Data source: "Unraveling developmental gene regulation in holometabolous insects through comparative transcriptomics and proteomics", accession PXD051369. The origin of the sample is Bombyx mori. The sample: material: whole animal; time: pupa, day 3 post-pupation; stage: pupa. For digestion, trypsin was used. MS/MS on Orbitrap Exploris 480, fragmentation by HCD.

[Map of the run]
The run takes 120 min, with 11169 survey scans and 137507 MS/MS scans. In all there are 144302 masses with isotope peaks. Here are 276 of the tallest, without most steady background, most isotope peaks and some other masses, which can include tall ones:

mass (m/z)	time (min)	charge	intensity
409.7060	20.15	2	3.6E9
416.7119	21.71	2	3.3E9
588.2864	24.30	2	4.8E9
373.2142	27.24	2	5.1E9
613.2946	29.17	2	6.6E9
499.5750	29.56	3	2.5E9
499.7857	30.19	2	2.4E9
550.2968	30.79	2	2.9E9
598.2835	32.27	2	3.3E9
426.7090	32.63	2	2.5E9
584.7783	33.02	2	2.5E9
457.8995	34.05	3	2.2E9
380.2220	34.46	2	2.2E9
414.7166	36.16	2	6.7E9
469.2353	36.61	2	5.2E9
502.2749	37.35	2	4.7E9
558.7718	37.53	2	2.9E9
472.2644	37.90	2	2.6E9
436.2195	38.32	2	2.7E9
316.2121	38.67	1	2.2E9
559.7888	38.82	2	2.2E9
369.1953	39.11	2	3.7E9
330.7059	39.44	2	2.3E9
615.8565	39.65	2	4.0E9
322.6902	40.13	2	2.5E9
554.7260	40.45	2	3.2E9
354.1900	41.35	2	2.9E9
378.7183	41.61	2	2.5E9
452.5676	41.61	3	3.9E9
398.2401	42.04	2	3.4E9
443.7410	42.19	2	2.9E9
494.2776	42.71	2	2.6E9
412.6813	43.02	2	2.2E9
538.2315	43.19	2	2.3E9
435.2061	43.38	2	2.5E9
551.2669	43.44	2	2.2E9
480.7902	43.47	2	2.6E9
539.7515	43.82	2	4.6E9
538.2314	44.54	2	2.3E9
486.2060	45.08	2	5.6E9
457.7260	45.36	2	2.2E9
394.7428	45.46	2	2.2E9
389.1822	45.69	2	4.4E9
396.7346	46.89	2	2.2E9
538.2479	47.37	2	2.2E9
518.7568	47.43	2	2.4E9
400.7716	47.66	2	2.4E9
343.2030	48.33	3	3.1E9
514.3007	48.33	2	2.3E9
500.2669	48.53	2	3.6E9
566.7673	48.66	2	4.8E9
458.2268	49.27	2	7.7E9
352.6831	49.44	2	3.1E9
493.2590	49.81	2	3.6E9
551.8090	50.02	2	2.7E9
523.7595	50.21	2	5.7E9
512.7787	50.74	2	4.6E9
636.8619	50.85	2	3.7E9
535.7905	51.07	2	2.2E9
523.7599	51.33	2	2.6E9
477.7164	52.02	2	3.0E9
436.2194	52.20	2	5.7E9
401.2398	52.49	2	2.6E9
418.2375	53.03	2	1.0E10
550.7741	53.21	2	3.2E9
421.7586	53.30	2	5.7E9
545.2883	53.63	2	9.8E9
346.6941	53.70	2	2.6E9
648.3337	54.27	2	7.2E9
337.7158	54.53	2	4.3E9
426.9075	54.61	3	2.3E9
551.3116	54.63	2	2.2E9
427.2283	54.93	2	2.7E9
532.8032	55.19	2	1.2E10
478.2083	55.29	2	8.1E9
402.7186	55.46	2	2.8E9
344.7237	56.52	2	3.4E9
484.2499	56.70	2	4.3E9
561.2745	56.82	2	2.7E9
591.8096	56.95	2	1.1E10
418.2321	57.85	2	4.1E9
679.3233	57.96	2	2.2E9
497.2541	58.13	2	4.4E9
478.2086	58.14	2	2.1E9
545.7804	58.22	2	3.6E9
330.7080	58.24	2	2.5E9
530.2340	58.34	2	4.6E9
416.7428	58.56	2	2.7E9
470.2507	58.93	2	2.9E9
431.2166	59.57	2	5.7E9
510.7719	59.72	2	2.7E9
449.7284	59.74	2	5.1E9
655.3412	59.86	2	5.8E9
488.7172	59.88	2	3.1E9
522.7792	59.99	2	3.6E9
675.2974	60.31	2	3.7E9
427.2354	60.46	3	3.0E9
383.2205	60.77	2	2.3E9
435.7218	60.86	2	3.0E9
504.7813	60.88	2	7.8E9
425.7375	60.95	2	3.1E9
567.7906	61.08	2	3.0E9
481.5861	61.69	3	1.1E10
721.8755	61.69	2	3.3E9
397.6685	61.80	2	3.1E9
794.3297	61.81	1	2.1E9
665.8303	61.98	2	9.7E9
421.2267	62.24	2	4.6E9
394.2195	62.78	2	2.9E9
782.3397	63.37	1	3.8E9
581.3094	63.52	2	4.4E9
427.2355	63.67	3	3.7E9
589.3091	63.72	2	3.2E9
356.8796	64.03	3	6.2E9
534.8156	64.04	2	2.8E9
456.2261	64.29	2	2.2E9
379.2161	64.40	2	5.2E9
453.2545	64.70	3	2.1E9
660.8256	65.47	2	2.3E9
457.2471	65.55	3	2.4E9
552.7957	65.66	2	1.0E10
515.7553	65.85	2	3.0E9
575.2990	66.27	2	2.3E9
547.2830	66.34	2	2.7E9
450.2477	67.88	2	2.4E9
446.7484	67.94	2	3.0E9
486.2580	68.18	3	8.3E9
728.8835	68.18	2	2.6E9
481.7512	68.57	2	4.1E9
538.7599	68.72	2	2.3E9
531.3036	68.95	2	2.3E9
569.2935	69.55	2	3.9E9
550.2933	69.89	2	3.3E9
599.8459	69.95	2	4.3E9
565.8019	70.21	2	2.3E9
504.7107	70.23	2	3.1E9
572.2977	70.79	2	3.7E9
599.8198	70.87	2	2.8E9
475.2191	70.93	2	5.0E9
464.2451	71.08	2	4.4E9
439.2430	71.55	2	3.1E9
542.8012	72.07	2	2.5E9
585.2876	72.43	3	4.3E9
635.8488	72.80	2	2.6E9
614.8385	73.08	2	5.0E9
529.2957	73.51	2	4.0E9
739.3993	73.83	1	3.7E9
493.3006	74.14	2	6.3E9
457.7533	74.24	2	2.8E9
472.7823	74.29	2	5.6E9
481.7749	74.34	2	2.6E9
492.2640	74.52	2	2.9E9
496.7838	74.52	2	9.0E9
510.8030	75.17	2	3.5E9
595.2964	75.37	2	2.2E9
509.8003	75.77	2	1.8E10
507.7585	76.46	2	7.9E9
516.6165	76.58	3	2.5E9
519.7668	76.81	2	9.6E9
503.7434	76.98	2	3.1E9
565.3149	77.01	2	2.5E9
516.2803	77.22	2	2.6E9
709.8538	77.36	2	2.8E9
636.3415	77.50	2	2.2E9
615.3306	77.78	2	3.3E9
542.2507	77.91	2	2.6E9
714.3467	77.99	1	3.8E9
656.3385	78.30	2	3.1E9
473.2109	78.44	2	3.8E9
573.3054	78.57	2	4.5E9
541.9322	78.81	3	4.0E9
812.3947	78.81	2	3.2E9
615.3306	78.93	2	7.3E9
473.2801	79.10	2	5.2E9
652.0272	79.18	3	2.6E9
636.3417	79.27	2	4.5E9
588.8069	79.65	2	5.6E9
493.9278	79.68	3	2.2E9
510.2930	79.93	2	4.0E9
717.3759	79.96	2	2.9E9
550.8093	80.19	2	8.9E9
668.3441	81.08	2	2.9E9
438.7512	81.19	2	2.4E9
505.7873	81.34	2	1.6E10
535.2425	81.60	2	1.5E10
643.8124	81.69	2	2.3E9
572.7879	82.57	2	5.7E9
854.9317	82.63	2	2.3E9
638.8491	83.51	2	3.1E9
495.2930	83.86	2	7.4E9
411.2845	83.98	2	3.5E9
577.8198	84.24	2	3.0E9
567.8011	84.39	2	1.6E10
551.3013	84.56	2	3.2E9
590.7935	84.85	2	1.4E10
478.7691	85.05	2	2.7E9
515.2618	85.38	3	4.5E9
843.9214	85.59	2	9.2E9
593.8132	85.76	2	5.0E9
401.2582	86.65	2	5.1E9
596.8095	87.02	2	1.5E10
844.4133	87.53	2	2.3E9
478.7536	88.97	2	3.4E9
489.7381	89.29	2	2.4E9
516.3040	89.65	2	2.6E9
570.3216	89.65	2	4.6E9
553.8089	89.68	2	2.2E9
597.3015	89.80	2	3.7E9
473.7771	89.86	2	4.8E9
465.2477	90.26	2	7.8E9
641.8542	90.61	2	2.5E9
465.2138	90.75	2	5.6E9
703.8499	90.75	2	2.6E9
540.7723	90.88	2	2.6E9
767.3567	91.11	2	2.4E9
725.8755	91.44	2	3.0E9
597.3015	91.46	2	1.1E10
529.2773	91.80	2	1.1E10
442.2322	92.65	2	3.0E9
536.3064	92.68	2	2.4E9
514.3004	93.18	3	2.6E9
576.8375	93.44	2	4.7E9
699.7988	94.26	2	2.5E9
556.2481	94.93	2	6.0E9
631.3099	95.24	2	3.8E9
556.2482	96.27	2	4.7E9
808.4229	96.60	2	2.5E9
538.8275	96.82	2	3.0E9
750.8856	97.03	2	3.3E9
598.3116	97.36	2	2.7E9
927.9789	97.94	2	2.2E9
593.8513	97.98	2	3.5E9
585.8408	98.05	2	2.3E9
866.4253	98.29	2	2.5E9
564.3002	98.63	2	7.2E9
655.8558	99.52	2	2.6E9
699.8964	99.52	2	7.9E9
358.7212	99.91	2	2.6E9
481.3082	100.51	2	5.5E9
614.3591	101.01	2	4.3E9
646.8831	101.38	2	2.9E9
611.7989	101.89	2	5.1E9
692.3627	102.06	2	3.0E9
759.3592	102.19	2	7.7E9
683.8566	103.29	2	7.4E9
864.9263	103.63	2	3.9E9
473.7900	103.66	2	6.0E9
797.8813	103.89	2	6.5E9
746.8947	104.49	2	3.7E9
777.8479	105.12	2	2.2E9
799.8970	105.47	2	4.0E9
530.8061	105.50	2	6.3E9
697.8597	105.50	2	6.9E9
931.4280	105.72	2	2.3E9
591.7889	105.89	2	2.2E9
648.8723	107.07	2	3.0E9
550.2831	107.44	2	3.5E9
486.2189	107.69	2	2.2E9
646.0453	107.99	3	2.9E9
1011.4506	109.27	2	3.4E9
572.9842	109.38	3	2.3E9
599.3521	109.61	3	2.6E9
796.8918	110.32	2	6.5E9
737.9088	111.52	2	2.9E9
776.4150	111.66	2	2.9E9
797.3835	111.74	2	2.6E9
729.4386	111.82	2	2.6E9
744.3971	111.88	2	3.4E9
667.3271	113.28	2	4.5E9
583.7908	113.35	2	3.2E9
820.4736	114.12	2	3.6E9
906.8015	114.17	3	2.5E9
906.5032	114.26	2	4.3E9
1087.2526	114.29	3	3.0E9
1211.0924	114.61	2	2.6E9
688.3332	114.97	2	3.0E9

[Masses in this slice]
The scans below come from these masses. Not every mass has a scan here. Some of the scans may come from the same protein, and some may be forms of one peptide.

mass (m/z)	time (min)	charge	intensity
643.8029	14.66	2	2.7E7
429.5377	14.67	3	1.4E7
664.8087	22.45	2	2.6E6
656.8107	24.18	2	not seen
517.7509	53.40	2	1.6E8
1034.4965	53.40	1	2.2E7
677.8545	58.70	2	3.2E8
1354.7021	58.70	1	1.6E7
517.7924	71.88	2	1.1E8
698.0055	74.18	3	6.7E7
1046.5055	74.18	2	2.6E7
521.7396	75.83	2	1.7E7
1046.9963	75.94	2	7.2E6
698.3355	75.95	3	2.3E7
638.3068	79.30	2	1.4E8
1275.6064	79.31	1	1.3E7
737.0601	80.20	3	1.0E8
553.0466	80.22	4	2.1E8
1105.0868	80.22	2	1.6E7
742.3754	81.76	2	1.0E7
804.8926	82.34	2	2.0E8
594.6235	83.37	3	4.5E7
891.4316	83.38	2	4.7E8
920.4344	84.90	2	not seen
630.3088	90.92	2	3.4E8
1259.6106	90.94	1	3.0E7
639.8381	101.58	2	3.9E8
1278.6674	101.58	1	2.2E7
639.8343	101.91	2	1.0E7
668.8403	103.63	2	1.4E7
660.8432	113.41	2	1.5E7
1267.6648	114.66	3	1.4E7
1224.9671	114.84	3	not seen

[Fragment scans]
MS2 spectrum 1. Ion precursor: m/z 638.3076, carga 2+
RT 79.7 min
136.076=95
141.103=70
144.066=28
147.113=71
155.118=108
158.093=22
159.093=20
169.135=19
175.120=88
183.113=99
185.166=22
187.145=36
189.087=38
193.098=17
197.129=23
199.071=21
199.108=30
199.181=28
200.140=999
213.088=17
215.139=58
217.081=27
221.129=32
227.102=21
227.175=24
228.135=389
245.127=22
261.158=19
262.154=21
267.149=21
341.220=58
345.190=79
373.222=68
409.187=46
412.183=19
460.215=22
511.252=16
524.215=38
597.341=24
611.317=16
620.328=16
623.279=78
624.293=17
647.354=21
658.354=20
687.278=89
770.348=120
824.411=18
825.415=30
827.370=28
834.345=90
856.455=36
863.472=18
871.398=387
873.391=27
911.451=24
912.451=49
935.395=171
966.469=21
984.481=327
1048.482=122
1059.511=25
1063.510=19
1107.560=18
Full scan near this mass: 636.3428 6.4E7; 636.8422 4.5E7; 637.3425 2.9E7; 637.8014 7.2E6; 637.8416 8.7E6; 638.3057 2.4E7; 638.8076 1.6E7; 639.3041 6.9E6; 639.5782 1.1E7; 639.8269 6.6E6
First choice: NIITFYDM[+15.9949]SR
ID confidence: 0.99
Other contenders: -
Ion assignments: {"136.08": "immonium Y", "158.09": "y1-NH3", "175.12": "y1", "187.15": "internal IT-CO", "197.13": "internal IT-H2O", "199.18": "internal II-CO", "200.14": "a2", "215.14": "internal IT", "227.18": "internal II", "228.14": "b2", "245.13": "y2-NH3", "262.15": "y2", "341.22": "b3", "345.19": "y3-CH4SO", "409.19": "y3", "460.22": "y4-CH4SO", "524.22": "y4", "623.28": "y5-CH4SO", "687.28": "y5", "770.35": "y6-CH4SO", "834.35": "y6", "871.40": "y7-CH4SO", "935.40": "y7", "984.48": "y8-CH4SO", "1048.48": "y8"}

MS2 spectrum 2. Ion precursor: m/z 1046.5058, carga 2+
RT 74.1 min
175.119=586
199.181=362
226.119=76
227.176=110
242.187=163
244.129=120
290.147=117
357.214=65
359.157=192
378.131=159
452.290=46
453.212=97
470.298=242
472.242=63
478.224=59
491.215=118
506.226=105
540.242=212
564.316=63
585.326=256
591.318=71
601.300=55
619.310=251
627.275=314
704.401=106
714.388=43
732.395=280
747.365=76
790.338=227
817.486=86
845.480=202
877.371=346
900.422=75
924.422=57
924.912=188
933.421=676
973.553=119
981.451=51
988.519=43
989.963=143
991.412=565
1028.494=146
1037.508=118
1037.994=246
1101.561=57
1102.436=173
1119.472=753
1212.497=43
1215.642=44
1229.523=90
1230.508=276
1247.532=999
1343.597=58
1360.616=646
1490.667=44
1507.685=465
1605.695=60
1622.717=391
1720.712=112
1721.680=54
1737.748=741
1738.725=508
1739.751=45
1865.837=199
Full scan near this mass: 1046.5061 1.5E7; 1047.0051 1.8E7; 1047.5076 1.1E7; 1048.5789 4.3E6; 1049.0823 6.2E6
First choice: LLKDDFLQQNSYSSYDR
ID confidence: 0.99
Other contenders: -
Ion assignments: {"175.12": "y1", "199.18": "a2", "227.18": "b2", "242.19": "internal LK", "244.13": "internal KD", "290.15": "y2", "357.21": "internal LKD", "359.16": "internal KDD", "378.13": "internal DDF", "452.29": "b4-H2O", "453.21": "y3", "470.30": "b4", "472.24": "internal LKDD", "491.22": "internal DDFL", "506.23": "internal KDDF", "540.24": "y4", "585.33": "b5", "627.28": "y5", "704.40": "a6", "714.39": "b6-H2O", "732.40": "b6", "790.34": "y6", "817.49": "a7", "845.48": "b7", "877.37": "y7", "924.42": "y15-H2O(2+)", "924.91": "y15-NH3(2+)", "933.42": "y15(2+)", "981.45": "y16-NH3(2+)", "989.96": "y16(2+)", "991.41": "y8", "1037.51": "precursor-H2O(2+)", "1037.99": "precursor-NH3(2+)", "1119.47": "y9", "1215.64": "b10", "1229.52": "y10-H2O", "1230.51": "y10-NH3", "1247.53": "y10", "1343.60": "y11-NH3", "1360.62": "y11", "1490.67": "y12-NH3", "1507.69": "y12", "1605.70": "y13-NH3", "1622.72": "y13", "1720.71": "y14-NH3", "1737.75": "y14", "1865.84": "y15"}

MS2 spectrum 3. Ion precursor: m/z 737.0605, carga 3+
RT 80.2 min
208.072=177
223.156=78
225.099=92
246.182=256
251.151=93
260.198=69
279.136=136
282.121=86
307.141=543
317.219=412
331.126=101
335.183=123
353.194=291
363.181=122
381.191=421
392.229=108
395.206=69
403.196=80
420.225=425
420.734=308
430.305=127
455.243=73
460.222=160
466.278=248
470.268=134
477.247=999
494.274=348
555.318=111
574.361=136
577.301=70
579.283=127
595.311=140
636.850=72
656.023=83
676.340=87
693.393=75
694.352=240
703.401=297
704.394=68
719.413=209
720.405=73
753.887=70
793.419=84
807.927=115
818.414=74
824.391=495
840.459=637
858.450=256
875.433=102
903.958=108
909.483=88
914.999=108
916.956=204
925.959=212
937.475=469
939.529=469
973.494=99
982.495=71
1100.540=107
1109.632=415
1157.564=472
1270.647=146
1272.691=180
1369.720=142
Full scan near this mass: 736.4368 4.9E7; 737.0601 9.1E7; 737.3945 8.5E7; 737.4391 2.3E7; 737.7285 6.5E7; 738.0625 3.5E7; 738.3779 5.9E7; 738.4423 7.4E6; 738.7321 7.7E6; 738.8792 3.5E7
First choice: VGSHITGGDLYGIVHENTLVK
ID confidence: 0.99
Other contenders: -
Ion assignments: {"223.16": "internal HI-CO", "225.10": "internal SH", "246.18": "y2", "251.15": "internal HI", "282.12": "internal GSH", "331.13": "internal TGGD", "353.19": "a4", "363.18": "b4-H2O", "381.19": "b4", "395.21": "internal GSHI", "420.73": "y7(2+)", "466.28": "a5", "470.27": "y8(2+)", "494.27": "b5", "555.32": "y10(2+)", "574.36": "y5", "579.28": "b12(2+)", "636.85": "y11(2+)", "656.02": "y18(3+)", "693.39": "y12(2+)", "703.40": "y6", "753.89": "b15(2+)", "807.93": "y15(2+)", "818.41": "b16(2+)", "824.39": "b9", "840.46": "y7", "858.45": "y16(2+)", "875.43": "b17(2+)", "909.48": "a10", "915.00": "y17(2+)", "916.96": "b18-H2O(2+)", "925.96": "b18(2+)", "937.48": "b10", "939.53": "y8", "973.49": "b19-H2O(2+)", "982.50": "b19(2+)", "1100.54": "b11", "1109.63": "y10", "1157.56": "b12", "1270.65": "b13", "1272.69": "y11", "1369.72": "b14"}

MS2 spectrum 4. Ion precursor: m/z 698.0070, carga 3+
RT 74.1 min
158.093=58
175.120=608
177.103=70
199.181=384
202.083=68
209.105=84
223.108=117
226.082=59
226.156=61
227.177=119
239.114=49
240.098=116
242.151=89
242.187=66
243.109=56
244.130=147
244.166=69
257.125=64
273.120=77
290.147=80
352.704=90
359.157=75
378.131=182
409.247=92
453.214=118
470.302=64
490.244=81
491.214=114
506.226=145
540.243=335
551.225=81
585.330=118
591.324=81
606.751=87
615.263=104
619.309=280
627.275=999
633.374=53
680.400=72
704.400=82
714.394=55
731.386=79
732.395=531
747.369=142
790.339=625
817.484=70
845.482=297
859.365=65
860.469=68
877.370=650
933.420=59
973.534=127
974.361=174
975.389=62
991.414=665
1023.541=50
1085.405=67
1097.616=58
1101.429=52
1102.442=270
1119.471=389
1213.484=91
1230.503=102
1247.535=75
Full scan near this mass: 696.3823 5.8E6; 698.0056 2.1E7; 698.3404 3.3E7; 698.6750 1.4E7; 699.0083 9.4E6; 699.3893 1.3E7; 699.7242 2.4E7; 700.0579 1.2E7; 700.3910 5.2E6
The same neutral mass as scan 2, at another charge and at about the same time. The peaks in common include scan 2's y4, y5, y6, y7, y8, y9, y10 and y15(2+).
First choice: LLKDDFLQQNSYSSYDR
ID confidence: 0.99
Other contenders: -
Ion assignments: {"158.09": "y1-NH3", "175.12": "y1", "199.18": "a2", "202.08": "internal NS", "227.18": "b2", "242.15": "internal LQ", "242.19": "internal LK", "243.11": "internal QN", "244.13": "internal KD", "257.13": "internal QQ", "273.12": "y2-NH3", "290.15": "y2", "359.16": "internal KDD", "378.13": "internal DDF", "453.21": "y3", "470.30": "b4", "491.21": "internal DDFL", "506.23": "internal KDDF", "540.24": "y4", "585.33": "b5", "615.26": "y10-H2O(2+)", "627.28": "y5", "704.40": "a6", "714.39": "b6-H2O", "732.40": "b6", "790.34": "y6", "817.48": "a7", "845.48": "b7", "859.37": "y7-H2O", "877.37": "y7", "933.42": "y15(2+)", "973.53": "b8", "991.41": "y8", "1102.44": "y9-NH3", "1119.47": "y9", "1230.50": "y10-NH3", "1247.54": "y10"}

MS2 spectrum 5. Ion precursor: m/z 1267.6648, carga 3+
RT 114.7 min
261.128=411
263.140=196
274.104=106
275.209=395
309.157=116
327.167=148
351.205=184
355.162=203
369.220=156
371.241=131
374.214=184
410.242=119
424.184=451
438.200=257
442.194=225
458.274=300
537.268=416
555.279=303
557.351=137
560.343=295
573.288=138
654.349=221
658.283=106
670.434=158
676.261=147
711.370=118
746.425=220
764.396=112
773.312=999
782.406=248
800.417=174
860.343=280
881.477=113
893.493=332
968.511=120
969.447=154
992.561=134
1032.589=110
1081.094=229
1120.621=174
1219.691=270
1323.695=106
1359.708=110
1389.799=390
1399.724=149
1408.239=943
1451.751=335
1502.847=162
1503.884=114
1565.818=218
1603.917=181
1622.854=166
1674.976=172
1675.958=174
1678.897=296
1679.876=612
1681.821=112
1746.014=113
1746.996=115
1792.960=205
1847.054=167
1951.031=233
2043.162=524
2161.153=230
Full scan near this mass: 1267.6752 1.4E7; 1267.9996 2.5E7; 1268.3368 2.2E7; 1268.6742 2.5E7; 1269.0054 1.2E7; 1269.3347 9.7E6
First choice: EGSVSIVGAVSPPGGDFSDPVTAATLGIVQVFWGLDKK
ID confidence: 0.99
Other contenders: -
Ion assignments: {"274.10": "b3", "275.21": "y2", "309.16": "internal PPGG", "355.16": "b4-H2O", "424.18": "internal PPGGD", "442.19": "b5-H2O", "555.28": "b6-H2O", "560.34": "y5", "573.29": "b6", "654.35": "b7-H2O", "711.37": "b8-H2O", "746.43": "y6", "782.41": "b9-H2O", "800.42": "b9", "881.48": "b10-H2O", "893.49": "y7", "968.51": "b11-H2O", "992.56": "y8", "1120.62": "y9", "1219.69": "y10", "1359.71": "y26(2+)", "1389.80": "y12", "1399.72": "y27-NH3(2+)", "1408.24": "y27(2+)", "1451.75": "y28(2+)", "1603.92": "y14", "1674.98": "y15", "1746.01": "y16", "1847.05": "y17", "2043.16": "y19"}

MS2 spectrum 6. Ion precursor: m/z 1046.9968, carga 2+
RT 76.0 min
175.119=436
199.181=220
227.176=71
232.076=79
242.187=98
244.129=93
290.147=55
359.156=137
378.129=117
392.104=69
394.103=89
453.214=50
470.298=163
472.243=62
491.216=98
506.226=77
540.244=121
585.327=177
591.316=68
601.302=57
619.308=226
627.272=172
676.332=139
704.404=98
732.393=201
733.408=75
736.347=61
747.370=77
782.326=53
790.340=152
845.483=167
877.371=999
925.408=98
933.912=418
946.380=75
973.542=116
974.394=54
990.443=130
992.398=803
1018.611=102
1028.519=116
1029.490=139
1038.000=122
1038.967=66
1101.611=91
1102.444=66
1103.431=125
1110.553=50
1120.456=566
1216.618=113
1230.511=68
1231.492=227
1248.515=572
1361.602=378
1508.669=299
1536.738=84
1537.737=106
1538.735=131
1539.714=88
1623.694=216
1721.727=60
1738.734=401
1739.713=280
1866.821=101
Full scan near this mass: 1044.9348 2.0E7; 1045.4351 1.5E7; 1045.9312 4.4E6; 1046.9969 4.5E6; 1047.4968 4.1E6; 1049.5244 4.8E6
Against scan 4, this peptide measures about 0.98 Da heavier. The peaks in common include scan 4's b8, y1, y2, y3, y4, y5, y6 and y7. Moved by the same mass, divided by the ion's charge: scan 4's y8 to 992.40, y9 to 1120.46, y10 to 1248.52, y15(2+) to 933.91.
First choice: LLKDDFLQQN[+0.9840]SYSSYDR
ID confidence: 0.99
Other contenders: -
Ion assignments: {"175.12": "y1", "199.18": "a2", "227.18": "b2", "242.19": "internal LK", "244.13": "internal KD", "290.15": "y2", "359.16": "internal KDD", "378.13": "internal DDF", "453.21": "y3", "470.30": "b4", "472.24": "internal LKDD", "491.22": "internal DDFL", "506.23": "internal KDDF", "540.24": "y4", "585.33": "b5", "627.27": "y5", "704.40": "a6", "732.39": "b6", "790.34": "y6", "845.48": "b7", "877.37": "y7", "925.41": "y15-NH3(2+)", "933.91": "y15(2+)", "973.54": "b8", "974.39": "y8-H2O", "992.40": "y8", "1038.00": "precursor-H2O(2+)", "1102.44": "y9-H2O", "1103.43": "y9-NH3", "1120.46": "y9", "1216.62": "b10", "1230.51": "y10-H2O", "1231.49": "y10-NH3", "1248.52": "y10", "1361.60": "y11", "1508.67": "y12", "1536.74": "b13-NH3", "1537.74": "b13-NH3 13C", "1538.74": "b13-NH3 13C2", "1623.69": "y13", "1738.73": "y14", "1866.82": "y15"}

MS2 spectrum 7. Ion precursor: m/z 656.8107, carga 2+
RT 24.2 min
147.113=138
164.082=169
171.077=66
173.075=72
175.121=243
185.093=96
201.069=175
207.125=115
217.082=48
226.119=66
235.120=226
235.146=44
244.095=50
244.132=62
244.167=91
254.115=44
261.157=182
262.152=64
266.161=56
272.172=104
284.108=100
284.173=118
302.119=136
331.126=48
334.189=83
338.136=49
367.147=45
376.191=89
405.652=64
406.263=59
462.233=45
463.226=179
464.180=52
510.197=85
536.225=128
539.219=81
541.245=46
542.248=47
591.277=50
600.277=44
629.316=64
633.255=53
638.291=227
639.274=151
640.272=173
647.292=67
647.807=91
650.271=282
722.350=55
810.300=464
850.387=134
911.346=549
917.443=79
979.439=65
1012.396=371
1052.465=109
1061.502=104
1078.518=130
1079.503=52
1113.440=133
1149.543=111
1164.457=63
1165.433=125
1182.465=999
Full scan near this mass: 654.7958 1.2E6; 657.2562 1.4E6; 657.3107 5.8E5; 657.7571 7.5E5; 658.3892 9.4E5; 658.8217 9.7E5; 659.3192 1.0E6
First choice: [+26.0157]-HAVESTAQSDNK
ID confidence: 0.90
Other contenders: -
Ion assignments: {"147.11": "y1", "164.08": "b1", "207.13": "a2", "235.12": "b2", "244.13": "y2-NH3", "261.16": "y2", "331.13": "internal QSD", "334.19": "b3", "463.23": "b4", "591.28": "y5", "647.81": "precursor-H2O(2+)", "722.35": "b7", "850.39": "y8", "979.44": "y9", "1052.47": "b10", "1078.52": "y10", "1149.54": "y11"}

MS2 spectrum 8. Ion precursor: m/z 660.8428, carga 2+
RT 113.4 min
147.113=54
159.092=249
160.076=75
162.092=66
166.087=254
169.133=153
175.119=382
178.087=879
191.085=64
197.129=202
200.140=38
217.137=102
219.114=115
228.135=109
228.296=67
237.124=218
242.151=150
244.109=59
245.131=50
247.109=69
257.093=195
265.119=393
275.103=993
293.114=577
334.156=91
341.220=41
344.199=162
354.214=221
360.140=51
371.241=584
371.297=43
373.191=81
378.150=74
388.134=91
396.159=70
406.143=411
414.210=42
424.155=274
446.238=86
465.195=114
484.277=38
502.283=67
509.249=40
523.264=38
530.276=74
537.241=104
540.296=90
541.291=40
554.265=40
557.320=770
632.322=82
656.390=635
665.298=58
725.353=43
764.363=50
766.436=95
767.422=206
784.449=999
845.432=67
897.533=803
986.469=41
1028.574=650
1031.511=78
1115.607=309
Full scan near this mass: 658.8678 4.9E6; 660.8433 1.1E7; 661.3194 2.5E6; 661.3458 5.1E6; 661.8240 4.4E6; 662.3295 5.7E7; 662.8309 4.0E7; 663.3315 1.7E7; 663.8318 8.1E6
First choice: [+42.0106]-YSMLQVWPVR
ID confidence: 0.90
Other contenders: -
Ion assignments: {"159.09": "immonium W", "169.13": "internal PV-CO", "175.12": "y1", "178.09": "a1", "197.13": "internal PV", "200.14": "internal QV-CO", "217.14": "internal ML-CO", "228.14": "internal QV", "242.15": "internal LQ", "245.13": "internal ML", "265.12": "a2", "275.10": "b2-H2O", "293.11": "b2", "341.22": "internal LQV", "354.21": "y3-NH3", "371.24": "y3", "373.19": "internal MLQ", "396.16": "a3", "406.14": "b3-H2O", "424.16": "b3", "537.24": "b4", "540.30": "y4-NH3", "557.32": "y4", "656.39": "y5", "665.30": "b5", "764.36": "b6", "767.42": "y6-NH3", "784.45": "y6", "897.53": "y7", "1028.57": "y8", "1115.61": "y9"}

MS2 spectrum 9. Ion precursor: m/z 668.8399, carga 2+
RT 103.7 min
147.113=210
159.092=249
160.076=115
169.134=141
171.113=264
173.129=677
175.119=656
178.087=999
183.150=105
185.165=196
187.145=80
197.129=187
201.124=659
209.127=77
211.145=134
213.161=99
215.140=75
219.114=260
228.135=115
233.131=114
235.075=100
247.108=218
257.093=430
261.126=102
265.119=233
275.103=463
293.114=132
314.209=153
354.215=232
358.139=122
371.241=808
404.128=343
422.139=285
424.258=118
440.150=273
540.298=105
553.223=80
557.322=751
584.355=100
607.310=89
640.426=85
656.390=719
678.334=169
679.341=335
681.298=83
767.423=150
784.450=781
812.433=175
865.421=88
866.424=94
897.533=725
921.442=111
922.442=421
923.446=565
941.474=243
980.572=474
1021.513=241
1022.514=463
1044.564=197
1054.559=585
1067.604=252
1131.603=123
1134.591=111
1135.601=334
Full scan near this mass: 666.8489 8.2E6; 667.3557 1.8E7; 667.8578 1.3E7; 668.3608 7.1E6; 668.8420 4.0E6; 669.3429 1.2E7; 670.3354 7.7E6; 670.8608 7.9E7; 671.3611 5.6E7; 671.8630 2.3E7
Relative to scan 8, this peptide measures about 15.99 Da heavier. Shared peaks include that scan's b2, y1, y3, y4, y5, y6 and y7. Moved by the same mass: that scan's b3 to 440.15, b5 to 681.30, y8 to 1044.56, y9 to 1131.60.
First choice: [+42.0106]-YSM[+15.9949]LQVWPVR
ID confidence: 0.85
Other contenders: none of these 0.15
Ion assignments: {"159.09": "immonium W", "169.13": "internal PV-CO", "175.12": "y1", "178.09": "a1", "197.13": "internal PV", "228.14": "internal QV", "233.13": "internal M[+15.9949]L-CO", "235.08": "internal SM[+15.9949]", "261.13": "internal M[+15.9949]L", "265.12": "a2", "275.10": "b2-H2O", "293.11": "b2", "354.22": "y3-NH3", "371.24": "y3", "422.14": "b3-H2O", "440.15": "b3", "540.30": "y4-NH3", "557.32": "y4", "656.39": "y5", "681.30": "b5", "767.42": "y6-NH3", "784.45": "y6", "897.53": "y7", "980.57": "y8-CH4SO", "1044.56": "y8", "1067.60": "y9-CH4SO", "1131.60": "y9"}

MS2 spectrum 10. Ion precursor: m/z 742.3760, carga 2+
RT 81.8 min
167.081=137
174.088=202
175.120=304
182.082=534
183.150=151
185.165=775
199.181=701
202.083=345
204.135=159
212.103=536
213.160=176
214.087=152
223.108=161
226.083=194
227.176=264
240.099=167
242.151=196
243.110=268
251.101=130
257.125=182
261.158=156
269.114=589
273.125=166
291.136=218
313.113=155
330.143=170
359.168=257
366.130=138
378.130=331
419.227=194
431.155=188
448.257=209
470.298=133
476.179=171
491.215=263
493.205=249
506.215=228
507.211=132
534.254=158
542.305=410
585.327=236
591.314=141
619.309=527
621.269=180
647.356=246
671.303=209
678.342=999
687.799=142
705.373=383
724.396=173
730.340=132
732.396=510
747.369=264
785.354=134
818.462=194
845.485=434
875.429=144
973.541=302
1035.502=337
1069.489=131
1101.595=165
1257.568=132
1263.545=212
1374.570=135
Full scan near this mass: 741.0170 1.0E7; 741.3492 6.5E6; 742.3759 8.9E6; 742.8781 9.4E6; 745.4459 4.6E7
Compared with scan 2, the neutral mass is about 608.26 Da lighter. Recurring here: that scan's b2, b4, b5, b6 and b7. Moved by the same mass: scan 2's y6 to 182.08 (y1 here), y7 to 269.11 (y2 here), y15 to 1257.57 (y10 here).
First choice: LLKDDFLQQNSY
ID confidence: 0.99
Other contenders: -
Ion assignments: {"182.08": "y1", "199.18": "a2", "227.18": "b2", "251.10": "y2-H2O", "269.11": "y2", "330.14": "internal QNS", "366.13": "y3-NH3", "378.13": "internal DDF", "470.30": "b4", "491.22": "internal DDFL", "493.21": "y4-H2O", "585.33": "b5", "621.27": "y5-H2O", "732.40": "b6", "845.49": "b7", "973.54": "b8", "1101.60": "b9", "1257.57": "y10"}

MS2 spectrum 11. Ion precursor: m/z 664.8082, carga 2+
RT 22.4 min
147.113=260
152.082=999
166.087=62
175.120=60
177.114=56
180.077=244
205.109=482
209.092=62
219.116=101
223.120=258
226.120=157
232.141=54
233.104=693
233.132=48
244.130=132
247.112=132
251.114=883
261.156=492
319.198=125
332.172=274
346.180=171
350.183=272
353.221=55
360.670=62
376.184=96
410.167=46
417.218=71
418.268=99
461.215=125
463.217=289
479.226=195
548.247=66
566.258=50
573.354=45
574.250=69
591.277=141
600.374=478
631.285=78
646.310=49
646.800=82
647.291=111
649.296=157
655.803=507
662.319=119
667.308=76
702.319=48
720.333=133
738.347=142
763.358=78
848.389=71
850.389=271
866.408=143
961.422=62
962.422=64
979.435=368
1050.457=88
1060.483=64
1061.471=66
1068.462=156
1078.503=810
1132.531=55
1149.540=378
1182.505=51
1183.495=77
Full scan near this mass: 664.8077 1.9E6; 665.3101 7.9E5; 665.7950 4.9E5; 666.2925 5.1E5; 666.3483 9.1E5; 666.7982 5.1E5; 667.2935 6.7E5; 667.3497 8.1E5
Compared with scan 7, the neutral mass is about 16.00 Da heavier. Shared peaks include that scan's y1, y2, y5, y8, y9, y10 and y11. Moved by the same mass: scan 7's b1 to 180.08, b2 to 251.11, b3 to 350.18, b4 to 479.23, b7 to 738.35.
First choice: [+42.0106]-HAVESTAQSDNK
ID confidence: 0.75
Other contenders: none of these 0.25
Ion assignments: {"147.11": "y1", "152.08": "a1", "180.08": "b1", "223.12": "a2", "233.10": "b2-H2O", "244.13": "y2-NH3", "251.11": "b2", "261.16": "y2", "332.17": "b3-H2O", "350.18": "b3", "360.67": "b7-H2O(2+)", "376.18": "y3", "461.22": "b4-H2O", "463.22": "y4", "479.23": "b4", "548.25": "b5-H2O", "566.26": "b5", "574.25": "y5-NH3", "591.28": "y5", "649.30": "b6-H2O", "655.80": "precursor-H2O(2+)", "662.32": "y6", "667.31": "b6", "720.33": "b7-H2O", "738.35": "b7", "763.36": "y7", "848.39": "b8-H2O", "850.39": "y8", "866.41": "b8", "961.42": "y9-H2O", "962.42": "y9-H2O 13C", "979.44": "y9", "1050.46": "b10-H2O", "1061.47": "y10-NH3", "1068.46": "b10", "1078.50": "y10", "1149.54": "y11", "1182.51": "b11"}

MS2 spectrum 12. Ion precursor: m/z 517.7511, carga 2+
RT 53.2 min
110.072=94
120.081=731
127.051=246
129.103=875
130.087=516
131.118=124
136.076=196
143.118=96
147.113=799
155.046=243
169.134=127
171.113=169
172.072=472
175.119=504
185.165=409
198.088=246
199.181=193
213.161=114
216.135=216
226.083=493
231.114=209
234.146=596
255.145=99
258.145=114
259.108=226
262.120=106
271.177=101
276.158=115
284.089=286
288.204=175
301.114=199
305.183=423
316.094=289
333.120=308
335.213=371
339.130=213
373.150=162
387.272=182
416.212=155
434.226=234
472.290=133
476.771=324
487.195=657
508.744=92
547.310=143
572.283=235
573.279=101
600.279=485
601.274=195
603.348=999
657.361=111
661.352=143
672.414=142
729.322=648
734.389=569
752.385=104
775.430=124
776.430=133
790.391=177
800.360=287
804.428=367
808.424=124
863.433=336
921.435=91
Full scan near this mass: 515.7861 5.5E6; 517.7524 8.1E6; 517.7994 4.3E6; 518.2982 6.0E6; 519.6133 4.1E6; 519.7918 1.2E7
First choice: GNEMSEVLR
ID confidence: 0.99
Other contenders: -
Ion assignments: {"155.05": "b2-NH3", "172.07": "b2", "175.12": "y1", "271.18": "y2-NH3", "284.09": "b3-NH3", "288.20": "y2", "301.11": "b3", "387.27": "y3", "508.74": "precursor-H2O(2+)", "603.35": "y5", "734.39": "y6", "863.43": "y7"}

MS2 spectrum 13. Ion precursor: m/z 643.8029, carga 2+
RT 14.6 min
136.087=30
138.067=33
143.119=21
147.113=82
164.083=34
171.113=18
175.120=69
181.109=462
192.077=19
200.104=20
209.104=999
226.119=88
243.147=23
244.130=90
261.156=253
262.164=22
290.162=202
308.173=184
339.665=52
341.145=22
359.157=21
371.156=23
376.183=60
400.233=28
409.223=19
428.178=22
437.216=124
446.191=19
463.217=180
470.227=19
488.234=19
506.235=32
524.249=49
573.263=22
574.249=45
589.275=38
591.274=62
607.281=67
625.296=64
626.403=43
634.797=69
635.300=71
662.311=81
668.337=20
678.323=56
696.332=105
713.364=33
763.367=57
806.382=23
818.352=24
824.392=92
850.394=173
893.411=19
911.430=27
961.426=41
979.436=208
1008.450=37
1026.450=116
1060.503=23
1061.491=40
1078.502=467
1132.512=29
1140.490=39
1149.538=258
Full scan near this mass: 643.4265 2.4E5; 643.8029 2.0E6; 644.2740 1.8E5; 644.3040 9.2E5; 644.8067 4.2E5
Against scan 7, the neutral mass is about 26.02 Da lighter. Recurring here: that scan's y1, y2, y5, y8, y9, y10 and y11. Shifted by that mass: scan 7's b2 to 209.10, b3 to 308.17, b4 to 437.22, b7 to 696.33, b10 to 1026.45.
First choice: HAVESTAQSDNK
ID confidence: 0.99
Other contenders: -
Ion assignments: {"143.12": "internal AV-CO", "147.11": "y1", "171.11": "internal AV", "181.11": "a2", "200.10": "internal AQ", "209.10": "b2", "243.15": "y2-H2O", "244.13": "y2-NH3", "261.16": "y2", "290.16": "b3-H2O", "308.17": "b3", "339.67": "b7-H2O(2+)", "359.16": "y3-NH3", "376.18": "y3", "409.22": "a4", "437.22": "b4", "446.19": "y4-NH3", "463.22": "y4", "506.24": "b5-H2O", "524.25": "b5", "573.26": "y5-H2O", "574.25": "y5-NH3", "591.27": "y5", "607.28": "b6-H2O", "625.30": "b6", "634.80": "precursor-H2O(2+)", "635.30": "precursor-H2O(2+) 13C", "662.31": "y6", "668.34": "a7", "678.32": "b7-H2O", "696.33": "b7", "763.37": "y7", "806.38": "b8-H2O", "824.39": "b8", "850.39": "y8", "893.41": "b9-H2O", "911.43": "b9", "961.43": "y9-H2O", "979.44": "y9", "1008.45": "b10-H2O", "1026.45": "b10", "1060.50": "y10-H2O", "1078.50": "y10", "1132.51": "y11-NH3", "1140.49": "b11", "1149.54": "y11"}

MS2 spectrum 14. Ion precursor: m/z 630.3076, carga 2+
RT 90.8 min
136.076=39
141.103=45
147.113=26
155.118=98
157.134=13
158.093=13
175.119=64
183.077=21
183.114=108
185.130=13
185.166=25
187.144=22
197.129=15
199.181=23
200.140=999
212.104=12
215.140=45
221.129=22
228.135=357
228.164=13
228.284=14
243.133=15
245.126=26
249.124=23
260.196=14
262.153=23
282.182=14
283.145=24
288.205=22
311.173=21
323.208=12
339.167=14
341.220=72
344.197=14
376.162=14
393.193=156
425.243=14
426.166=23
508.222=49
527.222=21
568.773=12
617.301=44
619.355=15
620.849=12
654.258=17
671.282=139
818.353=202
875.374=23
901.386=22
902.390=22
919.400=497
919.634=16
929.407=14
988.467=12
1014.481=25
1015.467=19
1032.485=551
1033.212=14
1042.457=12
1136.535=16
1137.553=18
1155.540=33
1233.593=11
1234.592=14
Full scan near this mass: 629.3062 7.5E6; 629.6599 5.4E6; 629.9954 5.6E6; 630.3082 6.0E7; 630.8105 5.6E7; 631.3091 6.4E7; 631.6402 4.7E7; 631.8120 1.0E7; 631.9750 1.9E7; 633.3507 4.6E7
Relative to scan 1, this peptide measures about 16.00 Da lighter. The peaks in common include that scan's b2, b3, y1 and y2. Shifted by that mass: scan 1's y3 to 393.19, y4 to 508.22, y5 to 671.28, y6 to 818.35, y7 to 919.40.
First choice: NIITFYDMSR
ID confidence: 0.99
Other contenders: -
Ion assignments: {"136.08": "immonium Y", "158.09": "y1-NH3", "175.12": "y1", "187.14": "internal IT-CO", "197.13": "internal IT-H2O", "200.14": "a2", "215.14": "internal IT", "221.13": "internal TF-CO", "228.14": "b2", "245.13": "y2-NH3", "249.12": "internal TF", "262.15": "y2", "323.21": "b3-H2O", "341.22": "b3", "376.16": "y3-NH3", "393.19": "y3", "425.24": "b4-NH3", "426.17": "internal FYD", "508.22": "y4", "654.26": "y5-NH3", "671.28": "y5", "818.35": "y6", "901.39": "y7-H2O", "902.39": "y7-H2O 13C", "919.40": "y7", "1014.48": "y8-H2O", "1015.47": "y8-NH3", "1032.49": "y8"}

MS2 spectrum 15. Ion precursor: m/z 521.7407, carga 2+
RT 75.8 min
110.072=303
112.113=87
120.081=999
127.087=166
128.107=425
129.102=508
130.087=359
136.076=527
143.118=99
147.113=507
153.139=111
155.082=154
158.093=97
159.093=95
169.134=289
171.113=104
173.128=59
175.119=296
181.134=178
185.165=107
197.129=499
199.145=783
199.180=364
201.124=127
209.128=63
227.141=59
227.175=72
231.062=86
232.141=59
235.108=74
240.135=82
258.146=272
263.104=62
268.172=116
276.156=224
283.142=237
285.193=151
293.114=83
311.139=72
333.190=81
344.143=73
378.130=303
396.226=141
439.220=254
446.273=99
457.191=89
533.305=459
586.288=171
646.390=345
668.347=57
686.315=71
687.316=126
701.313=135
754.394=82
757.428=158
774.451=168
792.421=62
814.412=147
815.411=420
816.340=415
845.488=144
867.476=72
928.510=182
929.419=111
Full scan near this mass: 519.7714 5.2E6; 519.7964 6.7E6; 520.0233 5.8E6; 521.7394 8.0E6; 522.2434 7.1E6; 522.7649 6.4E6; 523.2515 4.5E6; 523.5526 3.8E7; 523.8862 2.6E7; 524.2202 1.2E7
First choice: [+42.0106]-ALDDFYEK
ID confidence: 0.85
Other contenders: none of these 0.15
Ion assignments: {"120.08": "immonium F", "129.10": "y1-H2O", "130.09": "y1-NH3", "136.08": "immonium Y", "147.11": "y1", "199.15": "a2", "209.13": "b2-H2O", "227.14": "b2", "258.15": "y2-H2O", "276.16": "y2", "344.14": "internal LDD", "378.13": "internal DDF", "439.22": "y3", "457.19": "b4", "586.29": "y4", "701.31": "y5", "816.34": "y6", "929.42": "y7"}

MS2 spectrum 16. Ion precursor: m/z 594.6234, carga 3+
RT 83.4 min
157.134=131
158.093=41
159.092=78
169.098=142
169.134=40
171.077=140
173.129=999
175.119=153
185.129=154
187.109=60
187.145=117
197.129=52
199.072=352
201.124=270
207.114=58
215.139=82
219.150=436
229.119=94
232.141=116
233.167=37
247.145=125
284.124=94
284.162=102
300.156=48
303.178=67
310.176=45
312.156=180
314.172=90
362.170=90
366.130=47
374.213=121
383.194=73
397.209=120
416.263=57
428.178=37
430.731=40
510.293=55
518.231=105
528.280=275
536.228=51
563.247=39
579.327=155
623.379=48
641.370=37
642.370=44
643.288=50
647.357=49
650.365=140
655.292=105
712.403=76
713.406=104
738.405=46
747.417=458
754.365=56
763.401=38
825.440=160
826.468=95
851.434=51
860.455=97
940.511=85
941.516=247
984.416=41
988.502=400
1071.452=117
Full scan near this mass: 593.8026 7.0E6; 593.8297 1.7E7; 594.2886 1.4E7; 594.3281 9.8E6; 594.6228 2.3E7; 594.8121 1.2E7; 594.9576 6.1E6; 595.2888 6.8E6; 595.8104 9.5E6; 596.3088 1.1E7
First choice: LAEMPADSGYPAYLGAR
ID confidence: 0.99
Other contenders: -
Ion assignments: {"157.13": "a2", "158.09": "y1-NH3", "175.12": "y1", "185.13": "b2", "303.18": "y3", "314.17": "b3", "374.21": "y7(2+)", "416.26": "y4", "579.33": "y5", "650.37": "y6", "747.42": "y7"}

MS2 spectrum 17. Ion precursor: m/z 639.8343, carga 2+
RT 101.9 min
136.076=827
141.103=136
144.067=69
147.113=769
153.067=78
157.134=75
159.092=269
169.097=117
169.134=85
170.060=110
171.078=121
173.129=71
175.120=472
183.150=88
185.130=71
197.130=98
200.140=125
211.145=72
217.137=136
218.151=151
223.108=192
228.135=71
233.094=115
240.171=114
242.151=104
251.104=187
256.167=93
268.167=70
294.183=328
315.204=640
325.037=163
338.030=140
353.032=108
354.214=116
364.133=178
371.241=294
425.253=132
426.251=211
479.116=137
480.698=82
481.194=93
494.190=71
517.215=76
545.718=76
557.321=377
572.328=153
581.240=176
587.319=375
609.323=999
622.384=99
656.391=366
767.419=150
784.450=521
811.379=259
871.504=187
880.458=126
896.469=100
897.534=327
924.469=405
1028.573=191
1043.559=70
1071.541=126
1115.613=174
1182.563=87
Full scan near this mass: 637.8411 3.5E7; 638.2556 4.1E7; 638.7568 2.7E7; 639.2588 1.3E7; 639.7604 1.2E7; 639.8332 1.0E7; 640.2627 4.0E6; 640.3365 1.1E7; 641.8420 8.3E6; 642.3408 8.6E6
Compared with scan 8, the neutral mass is about 42.02 Da lighter. The peaks in common include that scan's y1, y3, y4, y5, y6, y7, y8 and y9. Shifted by that mass: scan 8's b2 to 251.10.
First choice: YSMLQVWPVR
ID confidence: 0.90
Other contenders: -
Ion assignments: {"136.08": "immonium Y", "159.09": "immonium W", "175.12": "y1", "223.11": "a2", "233.09": "b2-H2O", "251.10": "b2", "354.21": "y3-NH3", "364.13": "b3-H2O", "371.24": "y3", "557.32": "y4", "656.39": "y5", "767.42": "y6-NH3", "784.45": "y6", "897.53": "y7", "1028.57": "y8", "1115.61": "y9"}

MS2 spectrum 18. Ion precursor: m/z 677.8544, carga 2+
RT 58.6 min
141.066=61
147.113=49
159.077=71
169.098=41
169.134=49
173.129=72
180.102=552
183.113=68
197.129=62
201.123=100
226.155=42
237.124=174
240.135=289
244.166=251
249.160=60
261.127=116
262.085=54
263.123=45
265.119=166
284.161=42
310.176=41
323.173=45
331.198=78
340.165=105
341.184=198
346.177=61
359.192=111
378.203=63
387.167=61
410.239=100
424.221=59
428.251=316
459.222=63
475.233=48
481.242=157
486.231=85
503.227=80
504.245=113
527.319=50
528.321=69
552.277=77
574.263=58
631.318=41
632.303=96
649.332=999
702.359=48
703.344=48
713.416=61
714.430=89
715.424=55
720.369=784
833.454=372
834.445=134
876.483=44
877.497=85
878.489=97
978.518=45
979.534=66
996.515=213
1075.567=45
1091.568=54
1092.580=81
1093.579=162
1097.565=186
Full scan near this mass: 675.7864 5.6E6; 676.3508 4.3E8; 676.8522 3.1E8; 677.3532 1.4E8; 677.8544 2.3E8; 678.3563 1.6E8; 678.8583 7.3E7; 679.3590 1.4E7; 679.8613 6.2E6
First choice: GTVTYIAPAGNYK
ID confidence: 0.99
Other contenders: -
Ion assignments: {"141.07": "b2-H2O", "147.11": "y1", "159.08": "b2", "169.10": "internal AP", "173.13": "internal TV-CO", "183.11": "internal TV-H2O", "201.12": "internal TV", "237.12": "internal TY-CO", "240.14": "b3-H2O", "265.12": "internal TY", "310.18": "y2", "340.17": "internal PAGN", "341.18": "b4-H2O", "359.19": "b4", "378.20": "internal TYI", "424.22": "y3", "481.24": "y4", "503.23": "internal PAGNY", "504.25": "b5-H2O", "552.28": "y5", "632.30": "y6-NH3", "649.33": "y6", "703.34": "y7-NH3", "720.37": "y7", "833.45": "y8", "996.52": "y9", "1097.57": "y10"}
Probably co-isolated: IM[+15.9949]NTYSVVPSPK (2+, m/z 676.35): y2 244.17, b2 261.13, y3 331.20, y4 428.25, y5 527.32, y7 713.42, y8 876.48, y10 1091.57

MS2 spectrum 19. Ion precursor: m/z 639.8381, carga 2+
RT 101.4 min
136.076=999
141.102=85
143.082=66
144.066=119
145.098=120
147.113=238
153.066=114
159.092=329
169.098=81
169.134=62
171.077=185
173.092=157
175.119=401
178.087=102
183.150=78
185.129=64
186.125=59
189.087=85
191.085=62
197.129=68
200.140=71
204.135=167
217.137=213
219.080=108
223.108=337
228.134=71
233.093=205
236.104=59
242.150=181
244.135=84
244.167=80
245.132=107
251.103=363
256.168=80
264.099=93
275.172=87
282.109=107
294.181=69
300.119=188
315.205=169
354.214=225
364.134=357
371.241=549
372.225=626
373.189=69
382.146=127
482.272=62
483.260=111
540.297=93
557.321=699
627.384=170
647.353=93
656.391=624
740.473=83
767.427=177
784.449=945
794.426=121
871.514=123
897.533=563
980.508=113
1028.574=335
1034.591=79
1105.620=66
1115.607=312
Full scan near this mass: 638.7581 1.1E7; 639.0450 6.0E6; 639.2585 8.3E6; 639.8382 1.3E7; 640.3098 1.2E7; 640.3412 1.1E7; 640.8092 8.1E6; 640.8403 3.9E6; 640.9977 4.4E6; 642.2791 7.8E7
Same precursor as scan 17. The peaks in common include scan 17's y1, y3, y4, y5, y6, y7, y8 and y9.
First choice: YSMLQVWPVR
ID confidence: 0.99
Other contenders: -
Ion assignments: {"136.08": "immonium Y", "159.09": "immonium W", "169.13": "internal PV-CO", "175.12": "y1", "191.09": "internal SM-CO", "197.13": "internal PV", "200.14": "internal QV-CO", "217.14": "internal ML-CO", "219.08": "internal SM", "223.11": "a2", "228.13": "internal QV", "233.09": "b2-H2O", "242.15": "internal LQ", "245.13": "internal ML", "251.10": "b2", "354.21": "y3-NH3", "364.13": "b3-H2O", "371.24": "y3", "373.19": "internal MLQ", "382.15": "b3", "540.30": "y4-NH3", "557.32": "y4", "656.39": "y5", "767.43": "y6-NH3", "784.45": "y6", "897.53": "y7", "1028.57": "y8", "1115.61": "y9"}

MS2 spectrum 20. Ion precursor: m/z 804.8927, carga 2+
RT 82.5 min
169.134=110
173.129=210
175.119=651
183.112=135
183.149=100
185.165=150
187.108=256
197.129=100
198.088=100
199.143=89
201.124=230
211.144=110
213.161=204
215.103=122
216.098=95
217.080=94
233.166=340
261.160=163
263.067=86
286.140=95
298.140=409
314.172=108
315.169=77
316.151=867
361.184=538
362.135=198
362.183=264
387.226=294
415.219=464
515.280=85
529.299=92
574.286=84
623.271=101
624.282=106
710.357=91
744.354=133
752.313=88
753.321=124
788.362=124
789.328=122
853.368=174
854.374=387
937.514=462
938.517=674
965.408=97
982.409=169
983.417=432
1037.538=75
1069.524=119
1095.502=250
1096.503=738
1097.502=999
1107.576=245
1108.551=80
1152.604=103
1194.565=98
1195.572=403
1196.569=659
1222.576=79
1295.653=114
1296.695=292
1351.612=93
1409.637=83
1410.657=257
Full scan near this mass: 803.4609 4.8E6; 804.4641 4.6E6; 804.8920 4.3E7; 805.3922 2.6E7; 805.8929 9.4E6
First choice: VTDVVLETEFDGER
ID confidence: 0.99
Other contenders: -
Ion assignments: {"173.13": "a2", "175.12": "y1", "183.11": "b2-H2O", "201.12": "b2", "298.14": "b3-H2O", "314.17": "internal DVV", "316.15": "b3", "361.18": "y3", "387.23": "a4", "415.22": "b4", "623.27": "y5", "752.31": "y6", "853.37": "y7", "982.41": "y8", "1095.50": "y9", "1194.57": "y10"}

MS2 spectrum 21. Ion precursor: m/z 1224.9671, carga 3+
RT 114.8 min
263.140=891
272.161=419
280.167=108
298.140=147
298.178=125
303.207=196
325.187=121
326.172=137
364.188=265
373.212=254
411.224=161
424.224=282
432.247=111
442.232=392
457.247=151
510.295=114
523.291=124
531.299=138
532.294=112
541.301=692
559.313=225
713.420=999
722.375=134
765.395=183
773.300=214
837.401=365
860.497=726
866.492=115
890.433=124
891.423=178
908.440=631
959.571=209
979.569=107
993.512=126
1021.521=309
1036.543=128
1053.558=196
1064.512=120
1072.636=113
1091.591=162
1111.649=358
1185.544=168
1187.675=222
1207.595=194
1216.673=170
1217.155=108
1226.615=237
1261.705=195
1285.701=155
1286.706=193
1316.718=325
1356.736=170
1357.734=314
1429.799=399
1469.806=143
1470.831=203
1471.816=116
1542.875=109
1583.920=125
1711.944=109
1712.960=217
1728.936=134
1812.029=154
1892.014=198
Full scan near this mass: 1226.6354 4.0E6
First choice: EGSVSIVGAVSPPGGDFSDPVTAATLGIVQVFWGLDK
ID confidence: 0.25
Other contenders: none of these 0.75
Ion assignments: {"424.22": "y7-NH3(2+)", "432.25": "y4", "765.40": "y6", "1091.59": "y9", "1261.71": "y11", "1357.73": "y12-NH3"}

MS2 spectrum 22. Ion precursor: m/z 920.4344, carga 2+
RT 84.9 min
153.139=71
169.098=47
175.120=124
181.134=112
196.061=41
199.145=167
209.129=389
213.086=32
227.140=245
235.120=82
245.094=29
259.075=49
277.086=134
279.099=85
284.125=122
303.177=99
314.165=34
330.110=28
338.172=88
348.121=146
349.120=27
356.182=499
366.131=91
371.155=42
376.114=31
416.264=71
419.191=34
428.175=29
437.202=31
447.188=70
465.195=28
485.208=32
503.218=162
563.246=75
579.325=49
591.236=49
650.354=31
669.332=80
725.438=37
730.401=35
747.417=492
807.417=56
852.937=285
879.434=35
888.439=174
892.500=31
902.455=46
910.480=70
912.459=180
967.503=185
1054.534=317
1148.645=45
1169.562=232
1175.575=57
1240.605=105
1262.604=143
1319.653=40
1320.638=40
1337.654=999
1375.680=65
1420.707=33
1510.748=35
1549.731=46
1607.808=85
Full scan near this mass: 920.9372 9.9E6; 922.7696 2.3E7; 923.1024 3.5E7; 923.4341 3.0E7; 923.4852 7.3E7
Compared with scan 16, the neutral mass is about 58.01 Da heavier. Shared peaks include scan 16's y1, y3, y4, y5 and y7.
First choice: [+42.0106]-LAEM[+15.9949]PADSGYPAYLGAR
ID confidence: 0.85
Other contenders: none of these 0.15
Ion assignments: {"169.10": "internal PA", "175.12": "y1", "199.15": "a2", "209.13": "b2-H2O", "227.14": "b2", "259.08": "internal EM[+15.9949]-H2O", "277.09": "internal EM[+15.9949]", "284.13": "internal PAD", "303.18": "y3", "338.17": "b3-H2O", "348.12": "internal AEM[+15.9949]", "356.18": "b3", "371.16": "internal PADS", "416.26": "y4", "485.21": "b4-H2O", "503.22": "b4", "579.33": "y5", "669.33": "y13(2+)", "747.42": "y7", "888.44": "precursor-CH4SO(2+)", "910.48": "y8", "967.50": "y9", "1054.53": "y10", "1169.56": "y11", "1240.61": "y12", "1319.65": "y13-H2O", "1320.64": "y13-NH3", "1337.65": "y13", "1549.73": "y15-CH4SO"}

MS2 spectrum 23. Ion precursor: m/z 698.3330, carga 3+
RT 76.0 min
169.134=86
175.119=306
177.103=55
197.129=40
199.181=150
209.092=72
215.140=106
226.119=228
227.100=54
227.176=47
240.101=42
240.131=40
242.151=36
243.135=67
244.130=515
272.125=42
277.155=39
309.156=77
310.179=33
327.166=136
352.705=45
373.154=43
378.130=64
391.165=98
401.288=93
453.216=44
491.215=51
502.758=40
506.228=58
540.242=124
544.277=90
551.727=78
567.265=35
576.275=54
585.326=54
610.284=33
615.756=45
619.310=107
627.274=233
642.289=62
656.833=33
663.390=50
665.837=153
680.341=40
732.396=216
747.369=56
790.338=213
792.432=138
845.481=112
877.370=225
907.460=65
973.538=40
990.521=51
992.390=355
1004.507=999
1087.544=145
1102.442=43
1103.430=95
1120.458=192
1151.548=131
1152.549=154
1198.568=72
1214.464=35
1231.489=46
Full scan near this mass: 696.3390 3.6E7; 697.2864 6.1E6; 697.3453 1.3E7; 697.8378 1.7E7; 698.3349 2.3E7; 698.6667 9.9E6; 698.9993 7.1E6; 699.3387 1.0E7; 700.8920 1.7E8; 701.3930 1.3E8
The same neutral mass as scan 6, in a different charge state and at about the same time. The peaks in common include scan 6's b8, y1, y4, y5, y6, y7, y8 and y9.
First choice: LLKDDFLQQN[+0.9840]SYSSYDR
ID confidence: 0.99
Other contenders: -
Ion assignments: {"169.13": "b3-H2O(2+)", "175.12": "y1", "199.18": "a2", "227.18": "b2", "378.13": "internal DDF", "491.22": "internal DDFL", "506.23": "internal KDDF", "540.24": "y4", "551.73": "y9-H2O(2+)", "585.33": "b5", "615.76": "y10-H2O(2+)", "627.27": "y5", "732.40": "b6", "790.34": "y6", "845.48": "b7", "877.37": "y7", "973.54": "b8", "992.39": "y8", "1102.44": "y9-H2O", "1103.43": "y9-NH3", "1120.46": "y9", "1231.49": "y10-NH3"}

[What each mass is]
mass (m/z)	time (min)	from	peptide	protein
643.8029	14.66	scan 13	HAVESTAQSDNK	H(+)-transporting two-sector ATPase (A1E9B3)
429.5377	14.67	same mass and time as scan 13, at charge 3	HAVESTAQSDNK	H(+)-transporting two-sector ATPase (A1E9B3)
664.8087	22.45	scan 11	[+42.0106]-HAVESTAQSDNK (uncertain)	H(+)-transporting two-sector ATPase (A1E9B3), if the peptide is right
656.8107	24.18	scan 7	[+26.0157]-HAVESTAQSDNK	H(+)-transporting two-sector ATPase (A1E9B3)
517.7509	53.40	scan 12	GNEMSEVLR	H(+)-transporting two-sector ATPase (A1E9B3)
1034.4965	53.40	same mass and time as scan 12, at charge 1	GNEMSEVLR	H(+)-transporting two-sector ATPase (A1E9B3)
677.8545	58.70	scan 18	GTVTYIAPAGNYK	H(+)-transporting two-sector ATPase (A1E9B3)
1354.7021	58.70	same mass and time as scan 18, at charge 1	GTVTYIAPAGNYK	H(+)-transporting two-sector ATPase (A1E9B3)
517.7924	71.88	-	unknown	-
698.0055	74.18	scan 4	LLKDDFLQQNSYSSYDR	H(+)-transporting two-sector ATPase (A1E9B3)
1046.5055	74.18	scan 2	LLKDDFLQQNSYSSYDR	H(+)-transporting two-sector ATPase (A1E9B3)
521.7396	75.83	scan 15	[+42.0106]-ALDDFYEK	H(+)-transporting two-sector ATPase (A1E9B3)
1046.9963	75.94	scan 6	LLKDDFLQQN[+0.9840]SYSSYDR	H(+)-transporting two-sector ATPase (A1E9B3)
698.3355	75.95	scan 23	LLKDDFLQQN[+0.9840]SYSSYDR	H(+)-transporting two-sector ATPase (A1E9B3)
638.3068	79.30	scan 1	NIITFYDM[+15.9949]SR	H(+)-transporting two-sector ATPase (A1E9B3)
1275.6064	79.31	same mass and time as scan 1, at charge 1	NIITFYDM[+15.9949]SR	H(+)-transporting two-sector ATPase (A1E9B3)
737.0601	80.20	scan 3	VGSHITGGDLYGIVHENTLVK	H(+)-transporting two-sector ATPase (A1E9B3)
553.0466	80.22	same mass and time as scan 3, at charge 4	VGSHITGGDLYGIVHENTLVK	H(+)-transporting two-sector ATPase (A1E9B3)
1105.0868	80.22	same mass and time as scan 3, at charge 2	VGSHITGGDLYGIVHENTLVK	H(+)-transporting two-sector ATPase (A1E9B3)
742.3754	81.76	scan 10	LLKDDFLQQNSY	H(+)-transporting two-sector ATPase (A1E9B3)
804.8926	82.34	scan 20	VTDVVLETEFDGER	H(+)-transporting two-sector ATPase (A1E9B3)
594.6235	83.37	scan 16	LAEMPADSGYPAYLGAR	H(+)-transporting two-sector ATPase (A1E9B3)
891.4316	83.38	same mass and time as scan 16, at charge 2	LAEMPADSGYPAYLGAR	H(+)-transporting two-sector ATPase (A1E9B3)
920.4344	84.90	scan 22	[+42.0106]-LAEM[+15.9949]PADSGYPAYLGAR	H(+)-transporting two-sector ATPase (A1E9B3)
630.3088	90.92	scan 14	NIITFYDMSR	H(+)-transporting two-sector ATPase (A1E9B3)
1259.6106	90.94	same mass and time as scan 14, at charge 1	NIITFYDMSR	H(+)-transporting two-sector ATPase (A1E9B3)
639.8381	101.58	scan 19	YSMLQVWPVR	H(+)-transporting two-sector ATPase (A1E9B3)
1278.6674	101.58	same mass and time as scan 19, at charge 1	YSMLQVWPVR	H(+)-transporting two-sector ATPase (A1E9B3)
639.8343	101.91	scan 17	YSMLQVWPVR	H(+)-transporting two-sector ATPase (A1E9B3)
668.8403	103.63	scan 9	[+42.0106]-YSM[+15.9949]LQVWPVR	H(+)-transporting two-sector ATPase (A1E9B3)
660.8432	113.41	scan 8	[+42.0106]-YSMLQVWPVR	H(+)-transporting two-sector ATPase (A1E9B3)
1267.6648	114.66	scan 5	EGSVSIVGAVSPPGGDFSDPVTAATLGIVQVFWGLDKK	H(+)-transporting two-sector ATPase (A1E9B3)
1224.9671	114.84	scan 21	EGSVSIVGAVSPPGGDFSDPVTAATLGIVQVFWGLDK (only a guess)	H(+)-transporting two-sector ATPase (A1E9B3), if the peptide is right

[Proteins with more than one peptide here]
- Scans 1, 2, 3, 4, 5, 6, 7, 8, 9, 10, 12, 13, 14, 15, 16, 17, 18, 19, 20, 22 and 23: 12 peptides of H(+)-transporting two-sector ATPase (100037424, A1E9B3). These scans cover residues 143-163, 174-200, 203-212, 281-289, 365-381, 401-438, 460-467, 514-530 and 543-564 of its 617 residues. Scans 11 and 21 may belong here too.